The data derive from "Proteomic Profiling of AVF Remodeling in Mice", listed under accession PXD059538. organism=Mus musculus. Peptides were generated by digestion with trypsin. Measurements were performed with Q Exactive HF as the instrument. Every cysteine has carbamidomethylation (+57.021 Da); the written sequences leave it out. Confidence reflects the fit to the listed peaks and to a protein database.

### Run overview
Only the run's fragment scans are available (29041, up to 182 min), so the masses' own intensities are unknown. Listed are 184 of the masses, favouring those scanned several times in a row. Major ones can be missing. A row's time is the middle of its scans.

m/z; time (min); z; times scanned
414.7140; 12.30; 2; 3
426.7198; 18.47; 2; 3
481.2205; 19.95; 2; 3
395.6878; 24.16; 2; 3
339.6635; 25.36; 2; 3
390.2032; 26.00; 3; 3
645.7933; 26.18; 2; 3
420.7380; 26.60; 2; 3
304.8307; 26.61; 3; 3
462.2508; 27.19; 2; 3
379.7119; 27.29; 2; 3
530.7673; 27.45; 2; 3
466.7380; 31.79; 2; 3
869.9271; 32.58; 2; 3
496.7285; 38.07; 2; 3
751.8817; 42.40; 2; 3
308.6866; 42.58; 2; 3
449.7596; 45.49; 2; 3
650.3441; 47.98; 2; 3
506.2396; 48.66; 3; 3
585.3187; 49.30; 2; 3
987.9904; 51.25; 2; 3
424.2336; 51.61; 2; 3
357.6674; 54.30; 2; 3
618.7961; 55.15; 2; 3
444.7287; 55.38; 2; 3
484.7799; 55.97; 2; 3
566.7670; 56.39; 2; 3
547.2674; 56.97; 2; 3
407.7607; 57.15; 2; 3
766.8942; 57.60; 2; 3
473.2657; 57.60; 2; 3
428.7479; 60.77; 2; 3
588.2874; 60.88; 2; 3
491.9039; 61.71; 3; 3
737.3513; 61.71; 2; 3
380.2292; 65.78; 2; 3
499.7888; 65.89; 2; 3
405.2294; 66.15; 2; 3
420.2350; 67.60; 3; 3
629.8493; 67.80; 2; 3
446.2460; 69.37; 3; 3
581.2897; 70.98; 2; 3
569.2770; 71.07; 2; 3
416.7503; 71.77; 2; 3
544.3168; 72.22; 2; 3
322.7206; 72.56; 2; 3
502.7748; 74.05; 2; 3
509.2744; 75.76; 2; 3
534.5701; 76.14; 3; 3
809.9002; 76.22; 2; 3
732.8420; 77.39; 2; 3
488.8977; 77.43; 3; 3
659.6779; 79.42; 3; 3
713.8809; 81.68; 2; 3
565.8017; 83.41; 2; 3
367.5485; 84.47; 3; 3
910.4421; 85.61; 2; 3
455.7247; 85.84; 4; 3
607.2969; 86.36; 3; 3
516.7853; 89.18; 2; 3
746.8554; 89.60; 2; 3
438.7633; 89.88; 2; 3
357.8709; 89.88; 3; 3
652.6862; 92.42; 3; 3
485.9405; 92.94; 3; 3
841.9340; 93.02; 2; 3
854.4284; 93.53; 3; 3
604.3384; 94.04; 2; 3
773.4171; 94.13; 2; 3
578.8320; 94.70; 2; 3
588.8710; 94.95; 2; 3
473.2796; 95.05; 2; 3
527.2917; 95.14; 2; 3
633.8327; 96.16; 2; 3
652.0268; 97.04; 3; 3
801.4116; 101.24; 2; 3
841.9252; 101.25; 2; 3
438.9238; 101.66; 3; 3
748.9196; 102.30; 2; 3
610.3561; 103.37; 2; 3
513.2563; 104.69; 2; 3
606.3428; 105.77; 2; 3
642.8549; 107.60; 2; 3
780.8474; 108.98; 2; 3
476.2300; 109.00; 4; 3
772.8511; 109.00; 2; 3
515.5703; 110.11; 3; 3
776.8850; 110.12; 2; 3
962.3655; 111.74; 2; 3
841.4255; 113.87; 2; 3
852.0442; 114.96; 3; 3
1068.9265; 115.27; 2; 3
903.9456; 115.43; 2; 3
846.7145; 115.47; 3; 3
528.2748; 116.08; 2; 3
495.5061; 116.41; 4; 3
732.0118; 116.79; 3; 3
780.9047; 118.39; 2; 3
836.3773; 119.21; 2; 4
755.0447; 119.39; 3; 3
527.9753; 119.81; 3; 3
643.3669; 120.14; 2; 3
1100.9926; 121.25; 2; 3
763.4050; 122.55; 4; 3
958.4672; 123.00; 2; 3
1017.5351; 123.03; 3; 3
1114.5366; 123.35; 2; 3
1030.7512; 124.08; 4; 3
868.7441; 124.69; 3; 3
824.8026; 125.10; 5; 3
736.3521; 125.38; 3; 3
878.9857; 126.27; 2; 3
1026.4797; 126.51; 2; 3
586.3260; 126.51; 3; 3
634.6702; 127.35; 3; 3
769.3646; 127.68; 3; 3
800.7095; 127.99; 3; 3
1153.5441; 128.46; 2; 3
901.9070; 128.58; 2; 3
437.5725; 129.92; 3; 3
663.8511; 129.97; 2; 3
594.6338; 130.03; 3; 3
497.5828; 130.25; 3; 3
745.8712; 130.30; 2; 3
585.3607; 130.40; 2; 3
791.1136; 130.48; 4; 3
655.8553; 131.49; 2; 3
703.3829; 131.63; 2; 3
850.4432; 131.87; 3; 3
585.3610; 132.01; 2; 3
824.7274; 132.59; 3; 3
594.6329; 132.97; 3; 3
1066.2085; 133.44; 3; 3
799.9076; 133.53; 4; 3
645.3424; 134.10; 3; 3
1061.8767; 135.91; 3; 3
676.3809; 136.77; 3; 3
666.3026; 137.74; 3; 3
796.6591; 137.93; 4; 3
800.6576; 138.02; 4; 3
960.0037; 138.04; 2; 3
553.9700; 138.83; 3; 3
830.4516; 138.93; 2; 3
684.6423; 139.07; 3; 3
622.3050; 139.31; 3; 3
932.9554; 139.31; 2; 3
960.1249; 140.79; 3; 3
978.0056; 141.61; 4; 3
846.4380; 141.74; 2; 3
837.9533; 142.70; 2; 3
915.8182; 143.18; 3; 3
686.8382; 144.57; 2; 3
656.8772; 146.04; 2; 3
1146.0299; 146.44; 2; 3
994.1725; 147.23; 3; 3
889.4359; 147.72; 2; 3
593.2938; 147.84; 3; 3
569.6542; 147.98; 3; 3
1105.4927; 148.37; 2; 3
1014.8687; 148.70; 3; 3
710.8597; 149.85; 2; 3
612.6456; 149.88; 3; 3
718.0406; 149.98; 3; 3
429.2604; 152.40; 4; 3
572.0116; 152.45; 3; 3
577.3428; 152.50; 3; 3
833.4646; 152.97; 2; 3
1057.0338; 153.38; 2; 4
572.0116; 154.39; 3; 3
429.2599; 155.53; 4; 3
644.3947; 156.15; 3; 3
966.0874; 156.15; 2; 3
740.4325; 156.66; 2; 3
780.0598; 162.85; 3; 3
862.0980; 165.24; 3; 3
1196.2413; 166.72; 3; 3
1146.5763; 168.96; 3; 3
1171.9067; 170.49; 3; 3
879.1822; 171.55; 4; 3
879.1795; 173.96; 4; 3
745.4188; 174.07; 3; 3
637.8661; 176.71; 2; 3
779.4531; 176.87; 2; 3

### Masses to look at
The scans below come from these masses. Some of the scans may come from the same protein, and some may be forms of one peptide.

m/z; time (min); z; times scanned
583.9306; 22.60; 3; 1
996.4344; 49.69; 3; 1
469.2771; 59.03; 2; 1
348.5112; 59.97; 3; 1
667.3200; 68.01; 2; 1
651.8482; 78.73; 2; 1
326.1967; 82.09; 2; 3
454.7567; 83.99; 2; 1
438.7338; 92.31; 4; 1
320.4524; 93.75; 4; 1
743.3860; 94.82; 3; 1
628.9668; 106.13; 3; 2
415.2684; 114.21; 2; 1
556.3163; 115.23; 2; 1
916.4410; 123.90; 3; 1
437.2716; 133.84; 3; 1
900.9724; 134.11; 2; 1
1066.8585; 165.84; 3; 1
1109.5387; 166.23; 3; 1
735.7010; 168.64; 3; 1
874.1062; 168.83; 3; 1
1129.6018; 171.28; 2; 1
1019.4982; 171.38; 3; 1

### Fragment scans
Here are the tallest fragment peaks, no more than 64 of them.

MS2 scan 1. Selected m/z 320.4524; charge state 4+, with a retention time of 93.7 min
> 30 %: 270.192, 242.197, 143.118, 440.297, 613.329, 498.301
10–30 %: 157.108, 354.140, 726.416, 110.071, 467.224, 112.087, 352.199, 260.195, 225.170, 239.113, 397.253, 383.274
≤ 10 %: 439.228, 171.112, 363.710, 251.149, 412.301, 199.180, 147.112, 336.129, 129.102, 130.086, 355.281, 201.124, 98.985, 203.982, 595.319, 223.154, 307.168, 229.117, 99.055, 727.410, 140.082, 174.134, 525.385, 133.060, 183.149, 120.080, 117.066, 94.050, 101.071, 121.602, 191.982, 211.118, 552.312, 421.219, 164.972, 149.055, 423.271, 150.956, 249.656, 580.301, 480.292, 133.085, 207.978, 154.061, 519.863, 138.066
Assigned peaks:
y1: 147.112
y2: 260.195
y3: 397.253
y4: 498.301
y4(2+): 249.656
y5: 613.329
y5(2+): 307.168
y6: 726.416
y6(2+): 363.710
b2: 270.192
b3: 383.274
b4: 440.297
y1-18: 129.102
y1-17: 130.086
y4-18: 480.292
y5-18: 595.319
b4-17: 423.271
a2: 242.197
a3: 355.281
a4: 412.301
int LG-28: 143.118
int LG: 171.112
int LD-28: 201.124
int TH-28: 211.118
int HL-28: 223.154
int LD: 229.117
int TH: 239.113
int HL: 251.149
int DTH-18: 336.129
int THL: 352.199
int DTH: 354.140
int LDTH: 467.224
immonium H: 110.071
immonium R-17: 112.087
Candidates, best first:
* RILGLLDTHLK | confident

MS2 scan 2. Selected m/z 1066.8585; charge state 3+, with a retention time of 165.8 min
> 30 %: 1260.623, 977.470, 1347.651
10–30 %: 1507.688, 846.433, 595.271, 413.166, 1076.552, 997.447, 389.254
Assigned peaks:
y3: 389.254
y7: 846.433
y8: 977.470
y9: 1076.552
y11: 1260.623
y12: 1347.651
y13: 1507.688
int PEAD: 413.166
Candidates, best first:
* GQMIYLPEADSILFLCSPSVMNLDDLTR | fairly confident

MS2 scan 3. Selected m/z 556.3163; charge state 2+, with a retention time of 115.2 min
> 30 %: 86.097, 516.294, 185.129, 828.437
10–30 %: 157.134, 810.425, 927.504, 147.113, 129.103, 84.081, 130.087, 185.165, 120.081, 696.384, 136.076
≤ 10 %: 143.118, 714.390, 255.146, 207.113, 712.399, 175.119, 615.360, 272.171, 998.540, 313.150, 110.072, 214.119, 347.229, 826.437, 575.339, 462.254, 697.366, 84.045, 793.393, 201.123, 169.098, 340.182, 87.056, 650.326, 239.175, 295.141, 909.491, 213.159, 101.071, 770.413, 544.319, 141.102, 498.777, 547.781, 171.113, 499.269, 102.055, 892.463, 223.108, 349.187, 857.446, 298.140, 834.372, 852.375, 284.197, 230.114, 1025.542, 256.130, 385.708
Assigned peaks:
y1: 175.119
y8: 828.437
y9: 927.504
y10: 998.540
b2: 185.129
b3: 284.197
y8-18: 810.425
y9-18: 909.491
a2: 157.134
immonium L/I: 86.097
immonium H: 110.072
Candidates, best first:
* LAVHLASSSAR | leaning

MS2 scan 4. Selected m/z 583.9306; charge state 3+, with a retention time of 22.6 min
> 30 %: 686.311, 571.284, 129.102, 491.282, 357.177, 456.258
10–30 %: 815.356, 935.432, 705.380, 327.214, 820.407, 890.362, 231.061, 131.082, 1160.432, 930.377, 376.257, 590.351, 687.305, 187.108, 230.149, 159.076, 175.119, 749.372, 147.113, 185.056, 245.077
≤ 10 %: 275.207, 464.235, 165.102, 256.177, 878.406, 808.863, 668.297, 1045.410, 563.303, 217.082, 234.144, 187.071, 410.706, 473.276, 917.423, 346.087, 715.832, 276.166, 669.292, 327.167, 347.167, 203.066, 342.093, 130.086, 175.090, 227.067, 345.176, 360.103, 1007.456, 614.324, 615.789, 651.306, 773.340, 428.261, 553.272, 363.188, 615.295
Assigned peaks:
y1: 147.113
y2: 275.207
y3: 376.257
y4: 491.282
y5: 590.351
y6: 705.380
y7: 820.407
y7(2+): 410.706
y8: 935.432
b2: 256.177
b3: 327.214
b4: 456.258
b5: 571.284
b6: 686.311
b7: 815.356
b8: 930.377
b9: 1045.410
b10: 1160.432
y1-18: 129.102
y1-17: 130.086
y4-18: 473.276
y8-18: 917.423
b5-18: 553.272
b6-18: 668.297
b6-17: 669.292
a4: 428.261
int DD-28: 203.066
int DT: 217.082
int ED-18: 227.067
int TK: 230.149
int DD: 231.061
int ED: 245.077
int DTK-18: 327.167
int EDD-18: 342.093
int DTK: 345.176
int DDD: 346.087
int EDD: 360.103
Candidates, best first:
* RVAEDDEDDDVDTKK | confident

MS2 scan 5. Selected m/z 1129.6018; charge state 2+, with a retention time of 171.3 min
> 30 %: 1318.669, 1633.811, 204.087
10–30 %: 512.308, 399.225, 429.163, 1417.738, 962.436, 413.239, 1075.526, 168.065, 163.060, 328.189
Assigned peaks:
y11: 1318.669
y12: 1417.738
y14: 1633.811
b4: 399.225
b5: 512.308
int LVD: 328.189
Candidates, best first:
* ALVDILSEVPESMFQEILPK | fairly confident

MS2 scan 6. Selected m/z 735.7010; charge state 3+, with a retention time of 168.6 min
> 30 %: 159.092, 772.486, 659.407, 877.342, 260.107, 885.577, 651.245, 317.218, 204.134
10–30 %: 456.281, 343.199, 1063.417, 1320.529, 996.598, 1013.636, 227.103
Assigned peaks:
y2: 204.134
y3: 317.218
y6: 659.407
y7: 772.486
y8: 885.577
y9: 1013.636
b2: 260.107
b5: 651.245
b7: 877.342
b8: 1063.417
b10: 1320.529
y9-17: 996.598
int PE: 227.103
int ITQ: 343.199
int QLIT: 456.281
immonium W: 159.092
Candidates, best first:
* VCFEDPEWEQLITQLLGK | confident

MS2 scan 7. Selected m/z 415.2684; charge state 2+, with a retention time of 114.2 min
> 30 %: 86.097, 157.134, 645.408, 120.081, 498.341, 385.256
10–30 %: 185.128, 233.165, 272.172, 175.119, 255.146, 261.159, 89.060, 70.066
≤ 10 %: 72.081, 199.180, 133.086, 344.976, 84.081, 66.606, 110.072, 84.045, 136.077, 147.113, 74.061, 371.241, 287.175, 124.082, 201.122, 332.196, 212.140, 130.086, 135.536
Assigned peaks:
y1: 175.119
y2: 272.172
y3: 385.256
y4: 498.341
y5: 645.408
b2: 185.128
b3: 332.196
y2-17: 255.146
y6-17(2+): 371.241
a2: 157.134
int LF-28: 233.165
int LF: 261.159
immonium P: 70.066
immonium L/I: 86.097
immonium F: 120.081
Candidates, best first:
* ALFLIPR | fairly confident
* ALLFIPR | doubtful

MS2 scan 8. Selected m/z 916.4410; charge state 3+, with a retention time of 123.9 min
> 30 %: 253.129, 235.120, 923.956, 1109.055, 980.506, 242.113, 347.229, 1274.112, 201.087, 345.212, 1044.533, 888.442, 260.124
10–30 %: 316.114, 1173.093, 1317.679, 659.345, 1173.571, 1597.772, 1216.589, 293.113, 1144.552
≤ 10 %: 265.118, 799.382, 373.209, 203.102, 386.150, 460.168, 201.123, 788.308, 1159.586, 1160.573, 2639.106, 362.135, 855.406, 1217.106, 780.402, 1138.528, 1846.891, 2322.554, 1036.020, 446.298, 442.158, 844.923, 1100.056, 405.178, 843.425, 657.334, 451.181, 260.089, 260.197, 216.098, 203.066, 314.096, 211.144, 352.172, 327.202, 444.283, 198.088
Assigned peaks:
y2: 260.197
y3: 347.229
y4: 446.298
y11: 1317.679
y11(2+): 659.345
y13(2+): 780.402
y14(2+): 844.923
y15(2+): 888.442
y16: 1846.891
y16(2+): 923.956
y17(2+): 980.506
y18(2+): 1044.533
y19(2+): 1109.055
y21(2+): 1173.093
y22(2+): 1216.589
y23(2+): 1274.112
b2: 201.087
b3: 316.114
b5: 460.168
b8: 788.308
y18-17(2+): 1036.020
y19-18(2+): 1100.056
b5-18: 442.158
int SGA-18: 198.088
int SI: 201.123
int DS: 203.066
int SGA: 216.098
int DSG: 260.089
Candidates, best first:
* AEDSGAEQLASEIEPSREESWVSIK | confident

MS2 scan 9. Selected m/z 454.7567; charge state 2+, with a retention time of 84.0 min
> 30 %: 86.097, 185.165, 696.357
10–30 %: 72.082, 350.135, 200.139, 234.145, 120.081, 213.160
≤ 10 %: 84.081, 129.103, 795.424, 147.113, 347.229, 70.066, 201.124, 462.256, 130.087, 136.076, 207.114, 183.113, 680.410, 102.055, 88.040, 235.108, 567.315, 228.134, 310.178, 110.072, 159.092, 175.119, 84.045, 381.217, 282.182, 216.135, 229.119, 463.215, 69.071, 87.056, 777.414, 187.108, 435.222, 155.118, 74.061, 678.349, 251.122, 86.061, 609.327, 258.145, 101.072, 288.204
Assigned peaks:
y1: 147.113
y2: 234.145
y3: 347.229
y4: 462.256
y5: 609.327
y6: 696.357
y7: 795.424
b2: 213.160
y1-18: 129.103
y1-17: 130.087
y2-18: 216.135
y6-18: 678.349
y7-18: 777.414
b3-18: 282.182
a2: 185.165
int LS-18: 183.113
int VS: 187.108
int LS: 201.124
int SF-28: 207.114
int DL: 229.119
int SF: 235.108
int SFD: 350.135
immonium V: 72.082
immonium K-17: 84.081
immonium L/I: 86.097
immonium D: 88.040
immonium F: 120.081
Candidates, best first:
* IVSFDLSK | confident

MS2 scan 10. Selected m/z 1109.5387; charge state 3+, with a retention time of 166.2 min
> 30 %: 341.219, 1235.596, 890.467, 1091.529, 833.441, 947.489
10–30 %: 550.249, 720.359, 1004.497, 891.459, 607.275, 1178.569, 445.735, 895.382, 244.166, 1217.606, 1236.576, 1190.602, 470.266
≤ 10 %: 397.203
Assigned peaks:
y2: 244.166
y3: 341.219
y4: 470.266
y7(2+): 397.203
y8: 890.467
y8(2+): 445.735
y9: 947.489
y10: 1004.497
y12: 1178.569
y13: 1235.596
b5: 607.275
b6: 720.359
b7: 833.441
b9: 1091.529
b10: 1190.602
int PPPEE: 550.249
Candidates, best first:
* NITDYLIEEVSAEEEELLGSSGGPPPEEPPK with an M+1 precursor | fairly confident

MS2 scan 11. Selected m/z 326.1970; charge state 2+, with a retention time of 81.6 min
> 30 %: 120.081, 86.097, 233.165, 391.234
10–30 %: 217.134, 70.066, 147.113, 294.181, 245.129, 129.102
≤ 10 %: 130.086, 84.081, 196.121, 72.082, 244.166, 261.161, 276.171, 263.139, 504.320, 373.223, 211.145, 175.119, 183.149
Assigned peaks: nothing assigned
Candidates, best first: unidentified

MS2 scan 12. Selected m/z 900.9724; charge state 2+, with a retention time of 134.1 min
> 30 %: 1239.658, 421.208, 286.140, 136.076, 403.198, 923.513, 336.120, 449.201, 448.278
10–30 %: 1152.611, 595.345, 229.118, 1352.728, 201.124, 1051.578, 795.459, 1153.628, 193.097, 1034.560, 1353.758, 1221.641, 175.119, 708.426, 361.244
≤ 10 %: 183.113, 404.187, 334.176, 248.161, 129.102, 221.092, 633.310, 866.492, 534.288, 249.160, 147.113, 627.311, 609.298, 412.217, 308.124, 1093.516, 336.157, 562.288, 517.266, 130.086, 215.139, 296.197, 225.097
Assigned peaks:
y1: 147.113
y11: 1239.658
y12: 1352.728
b3: 286.140
b4: 449.201
b5: 562.288
y1-18: 129.102
y1-17: 130.086
y11-18: 1221.641
a4: 421.208
immonium Y: 136.076
Candidates, best first:
* GLDYIDVLSGSKKDYK | tentative

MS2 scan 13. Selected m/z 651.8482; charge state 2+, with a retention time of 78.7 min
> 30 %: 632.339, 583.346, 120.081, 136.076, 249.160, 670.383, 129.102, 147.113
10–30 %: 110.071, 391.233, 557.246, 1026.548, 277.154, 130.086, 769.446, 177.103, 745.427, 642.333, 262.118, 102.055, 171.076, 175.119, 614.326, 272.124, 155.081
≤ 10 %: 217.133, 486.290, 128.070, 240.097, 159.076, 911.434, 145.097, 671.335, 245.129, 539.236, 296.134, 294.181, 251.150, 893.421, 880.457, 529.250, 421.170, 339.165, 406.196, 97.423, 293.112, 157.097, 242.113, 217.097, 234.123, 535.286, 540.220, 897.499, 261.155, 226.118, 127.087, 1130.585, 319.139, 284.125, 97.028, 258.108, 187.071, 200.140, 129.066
Assigned peaks:
y1: 147.113
y4: 486.290
y5: 583.346
y6: 670.383
y7: 769.446
y8: 897.499
y9: 1026.548
b2: 277.154
b3: 406.196
y1-18: 129.102
y1-17: 130.086
a2: 249.160
int YEQ: 421.170
immonium E: 102.055
immonium Y: 136.076
Candidates, best first:
* LYEQVSPPEIK | confident

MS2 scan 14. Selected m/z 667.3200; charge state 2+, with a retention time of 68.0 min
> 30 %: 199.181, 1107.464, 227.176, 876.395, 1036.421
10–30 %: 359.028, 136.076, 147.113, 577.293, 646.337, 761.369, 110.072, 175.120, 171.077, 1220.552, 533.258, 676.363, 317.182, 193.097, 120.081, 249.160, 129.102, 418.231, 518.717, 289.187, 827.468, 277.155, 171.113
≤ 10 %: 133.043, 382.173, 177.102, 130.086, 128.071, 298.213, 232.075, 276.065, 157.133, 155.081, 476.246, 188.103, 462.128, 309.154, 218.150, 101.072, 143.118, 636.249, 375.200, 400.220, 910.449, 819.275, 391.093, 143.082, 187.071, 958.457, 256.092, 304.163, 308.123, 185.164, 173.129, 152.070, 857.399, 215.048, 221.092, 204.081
Assigned peaks:
y1: 147.113
y2: 218.150
y3: 289.187
y4: 418.231
y5: 533.258
y6: 646.337
y7: 761.369
y8: 876.395
y9: 1036.421
y9(2+): 518.717
y10: 1107.464
y11: 1220.552
b2: 227.176
b3: 298.213
y1-18: 129.102
y1-17: 130.086
y4-18: 400.220
a2: 199.181
int AA: 143.082
int AC-28: 204.081
int AC: 232.075
int CD: 276.065
int CDD: 391.093
int ACDD: 462.128
immonium C(cam): 133.043
Candidates, best first:
* ILACDDLDEAAK | confident

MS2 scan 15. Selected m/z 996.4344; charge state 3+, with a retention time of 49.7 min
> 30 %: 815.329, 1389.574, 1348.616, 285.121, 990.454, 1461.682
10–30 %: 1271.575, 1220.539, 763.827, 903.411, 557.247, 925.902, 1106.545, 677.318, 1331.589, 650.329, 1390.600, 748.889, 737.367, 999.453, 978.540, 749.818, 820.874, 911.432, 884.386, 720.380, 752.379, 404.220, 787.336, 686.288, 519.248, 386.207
Assigned peaks:
y3: 404.220
y4: 519.248
y6: 677.318
y8: 903.411
y9: 990.454
y11: 1220.539
y12: 1348.616
y13: 1461.682
b7: 557.247
b8: 686.288
b9: 815.329
b14: 1389.574
b15(2+): 763.827
b17(2+): 884.386
b19(2+): 999.453
y3-18: 386.207
y12-17: 1331.589
b18-18(2+): 925.902
a9: 787.336
Candidates, best first:
* RGGGGGDEEPGEYQHIQTESPESADEQK | fairly confident

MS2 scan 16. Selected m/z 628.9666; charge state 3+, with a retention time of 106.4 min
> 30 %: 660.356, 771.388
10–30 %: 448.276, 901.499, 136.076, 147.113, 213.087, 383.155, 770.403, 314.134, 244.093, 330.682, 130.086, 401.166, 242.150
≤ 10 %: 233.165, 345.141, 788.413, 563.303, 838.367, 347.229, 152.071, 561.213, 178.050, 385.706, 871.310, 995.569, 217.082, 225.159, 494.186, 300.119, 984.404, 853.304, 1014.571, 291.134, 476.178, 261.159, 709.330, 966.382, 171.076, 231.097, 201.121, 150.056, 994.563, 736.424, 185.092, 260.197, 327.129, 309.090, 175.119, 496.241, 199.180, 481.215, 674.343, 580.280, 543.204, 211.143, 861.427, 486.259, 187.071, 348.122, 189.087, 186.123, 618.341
Assigned peaks: nothing assigned
Candidates, best first: unknown

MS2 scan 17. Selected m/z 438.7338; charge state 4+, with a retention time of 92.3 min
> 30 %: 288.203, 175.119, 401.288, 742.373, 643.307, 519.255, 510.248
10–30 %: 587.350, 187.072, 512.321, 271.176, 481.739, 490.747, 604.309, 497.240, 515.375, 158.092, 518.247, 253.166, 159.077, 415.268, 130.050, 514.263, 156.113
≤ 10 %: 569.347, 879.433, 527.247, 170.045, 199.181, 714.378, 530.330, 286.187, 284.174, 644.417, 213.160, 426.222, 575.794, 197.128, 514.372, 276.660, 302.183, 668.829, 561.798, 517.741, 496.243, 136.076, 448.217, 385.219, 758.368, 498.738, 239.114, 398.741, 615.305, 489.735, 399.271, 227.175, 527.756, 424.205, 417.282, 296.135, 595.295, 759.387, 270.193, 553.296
Assigned peaks:
y1: 175.119
y2: 288.203
y3: 401.288
y4: 530.330
y1-17: 158.092
y2-18: 270.193
y2-17: 271.176
y4-18: 512.321
y8-17(2+): 553.296
immonium Y: 136.076
Candidates, best first:
* EEWIAYICREILR with an M+1 precursor | leaning

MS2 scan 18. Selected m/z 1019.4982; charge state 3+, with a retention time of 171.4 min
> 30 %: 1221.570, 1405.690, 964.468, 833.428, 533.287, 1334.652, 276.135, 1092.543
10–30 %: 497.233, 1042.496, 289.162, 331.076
Assigned peaks:
y3: 289.162
y5: 533.287
y8: 833.428
y9: 964.468
y10: 1092.543
y11: 1221.570
y12: 1334.652
y13: 1405.690
b3: 276.135
b9: 1042.496
int PEAAQ: 497.233
Candidates, best first:
* GFAFVEYEVPEAAQLALEQMNSVMLGGR | fairly confident

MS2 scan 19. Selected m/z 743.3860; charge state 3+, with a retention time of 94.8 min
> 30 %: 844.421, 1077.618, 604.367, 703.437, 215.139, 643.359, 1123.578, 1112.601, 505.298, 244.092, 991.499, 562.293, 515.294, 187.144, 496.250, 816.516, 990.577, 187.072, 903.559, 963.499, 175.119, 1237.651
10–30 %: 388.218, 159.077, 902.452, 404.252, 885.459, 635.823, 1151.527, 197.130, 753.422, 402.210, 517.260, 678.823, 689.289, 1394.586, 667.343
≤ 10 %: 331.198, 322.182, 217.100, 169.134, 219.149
Assigned peaks:
y4: 404.252
y5: 505.298
y6: 604.367
y7: 703.437
y8: 816.516
y9: 903.559
y10: 990.577
y11: 1077.618
y12: 1237.651
b4: 402.210
b5: 515.294
b6: 643.359
b6(2+): 322.182
b8: 844.421
b9: 991.499
b9(2+): 496.250
b10: 1151.527
a9: 963.499
int GT: 159.077
int TL-28: 187.144
int TL-18: 197.130
int TL: 215.139
Candidates, best first:
* RSGTLQSNFCSSSLVVTGTVK | confident

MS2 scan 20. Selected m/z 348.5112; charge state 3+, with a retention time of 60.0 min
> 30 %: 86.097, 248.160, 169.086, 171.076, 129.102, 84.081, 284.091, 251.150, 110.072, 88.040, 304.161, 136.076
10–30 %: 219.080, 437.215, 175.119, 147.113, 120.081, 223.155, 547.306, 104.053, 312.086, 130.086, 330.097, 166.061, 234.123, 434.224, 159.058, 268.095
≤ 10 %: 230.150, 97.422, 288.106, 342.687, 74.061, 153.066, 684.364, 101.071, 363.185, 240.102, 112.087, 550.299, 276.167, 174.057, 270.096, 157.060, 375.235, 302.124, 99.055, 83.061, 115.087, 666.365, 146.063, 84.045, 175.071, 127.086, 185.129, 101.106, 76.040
Assigned peaks:
y1: 147.113
y1(2+): 74.061
y2: 248.160
y3: 363.185
y4: 434.224
y5: 547.306
y6: 684.364
y6(2+): 342.687
y1-18: 129.102
y1-17: 130.086
y2-18: 230.150
y6-18: 666.365
a1: 88.040
a2: 219.080
int HIAD: 437.215
immonium K-17: 84.081
immonium L/I: 86.097
immonium K: 101.106
immonium M: 104.053
immonium H: 110.072
Candidates, best first:
* DMIHIADTK | confident

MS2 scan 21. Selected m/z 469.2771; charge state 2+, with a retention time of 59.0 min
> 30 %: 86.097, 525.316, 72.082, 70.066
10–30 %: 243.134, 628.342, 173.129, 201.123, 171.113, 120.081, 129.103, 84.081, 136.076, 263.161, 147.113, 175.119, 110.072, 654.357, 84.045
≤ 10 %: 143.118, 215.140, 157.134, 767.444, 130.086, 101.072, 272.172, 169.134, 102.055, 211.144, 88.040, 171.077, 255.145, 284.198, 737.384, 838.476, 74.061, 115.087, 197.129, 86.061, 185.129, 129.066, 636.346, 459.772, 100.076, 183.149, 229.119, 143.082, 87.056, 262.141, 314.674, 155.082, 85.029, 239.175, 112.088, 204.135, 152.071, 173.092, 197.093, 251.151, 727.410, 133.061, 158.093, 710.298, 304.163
Assigned peaks:
y1: 175.119
y2: 272.172
y5: 525.316
y5(2+): 263.161
y6: 654.357
y7: 767.444
y8: 838.476
b2: 171.113
b3: 284.198
y1-17: 158.093
y2-17: 255.145
y6-18: 636.346
a2: 143.118
int PG: 155.082
int AI-28: 157.134
int VP-28: 169.134
int AI: 185.129
int VP: 197.129
int IE-28: 215.140
int IE: 243.134
immonium P: 70.066
immonium V: 72.082
immonium E-18: 84.045
immonium L/I: 86.097
immonium E: 102.055
immonium R-17: 112.088
Candidates, best first:
* VAIEPGVPR | confident

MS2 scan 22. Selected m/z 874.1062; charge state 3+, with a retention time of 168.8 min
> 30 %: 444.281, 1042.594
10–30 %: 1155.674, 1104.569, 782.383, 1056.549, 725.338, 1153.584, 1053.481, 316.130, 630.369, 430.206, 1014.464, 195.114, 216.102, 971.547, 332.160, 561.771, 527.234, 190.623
Assigned peaks:
y4: 444.281
y5: 630.369
y8: 971.547
y9: 1042.594
y10: 1155.674
y20(2+): 1104.569
b2: 316.130
int PP: 195.114
Candidates, best first:
* WEPPPSTDSIMSHIADLLWPSLK | fairly confident

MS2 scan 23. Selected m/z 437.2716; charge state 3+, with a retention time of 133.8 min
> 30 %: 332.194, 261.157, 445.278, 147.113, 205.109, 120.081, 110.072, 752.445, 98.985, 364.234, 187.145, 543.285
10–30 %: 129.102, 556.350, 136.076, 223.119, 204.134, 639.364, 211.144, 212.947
Assigned peaks:
y1: 147.113
y2: 204.134
y3: 261.157
y4: 332.194
y5: 445.278
b3: 364.234
b7: 752.445
y1-18: 129.102
immonium H: 110.072
immonium F: 120.081
Candidates, best first:
* LIHLFGAILAGGK | confident

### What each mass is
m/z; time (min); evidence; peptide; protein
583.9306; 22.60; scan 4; RVAEDDEDDDVDTKK; Ptma
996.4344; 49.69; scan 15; RGGGGGDEEPGEYQHIQTESPESADEQK; Akap12
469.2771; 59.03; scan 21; VAIEPGVPR; Sord
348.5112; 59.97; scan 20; DMIHIADTK; Eif3l
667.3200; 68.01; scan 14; ILACDDLDEAAK; Sucla2
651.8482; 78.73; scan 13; LYEQVSPPEIK; Slamf1
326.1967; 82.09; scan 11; unknown; -
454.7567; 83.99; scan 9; IVSFDLSK; Slamf1
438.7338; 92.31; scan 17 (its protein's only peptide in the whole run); EEWIAYICREILR with an M+1 precursor (uncertain); Tnik, if the peptide is right (rests on one peptide)
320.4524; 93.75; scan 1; RILGLLDTHLK; Eef1g
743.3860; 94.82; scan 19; RSGTLQSNFCSSSLVVTGTVK; Pcolce
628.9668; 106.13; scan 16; unknown; -
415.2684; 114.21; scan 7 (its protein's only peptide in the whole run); ALFLIPR; Tnik (or a close relative) (rests on one peptide)
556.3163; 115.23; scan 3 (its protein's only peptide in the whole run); LAVHLASSSAR (uncertain); Usp20, if the peptide is right (rests on one peptide)
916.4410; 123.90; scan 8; AEDSGAEQLASEIEPSREESWVSIK; Akap12
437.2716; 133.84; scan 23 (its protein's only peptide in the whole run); LIHLFGAILAGGK; Nbeal2 (rests on one peptide)
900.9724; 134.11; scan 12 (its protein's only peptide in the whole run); GLDYIDVLSGSKKDYK (uncertain); Hydin, if the peptide is right (rests on one peptide)
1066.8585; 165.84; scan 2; GQMIYLPEADSILFLCSPSVMNLDDLTR; Gucy1b1
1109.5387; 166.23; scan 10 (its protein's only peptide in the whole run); NITDYLIEEVSAEEEELLGSSGGPPPEEPPK with an M+1 precursor; Srrt (rests on one peptide)
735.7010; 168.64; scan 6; VCFEDPEWEQLITQLLGK; Mybbp1a
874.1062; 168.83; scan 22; WEPPPSTDSIMSHIADLLWPSLK; H2-Q10
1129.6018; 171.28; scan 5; ALVDILSEVPESMFQEILPK; Mybbp1a
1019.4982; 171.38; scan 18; GFAFVEYEVPEAAQLALEQMNSVMLGGR; Puf60

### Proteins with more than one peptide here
- Scans 5 and 6: 2 peptides of Myb-binding protein 1A (Mybbp1a, Q7TPV4). These scans cover residues 178-197 and 1042-1059 of its 1344 residues.
- Scans 8 and 15: 2 peptides of A-kinase anchor protein 12 (Akap12, Q9WTQ5). These scans cover residues 521-548 and 764-788 of its 1684 residues.
- Scans 9 and 13: 2 peptides of Signaling lymphocytic activation molecule (Slamf1, Q9QUM4). These scans cover residues 79-86 and 138-148 of its 343 residues.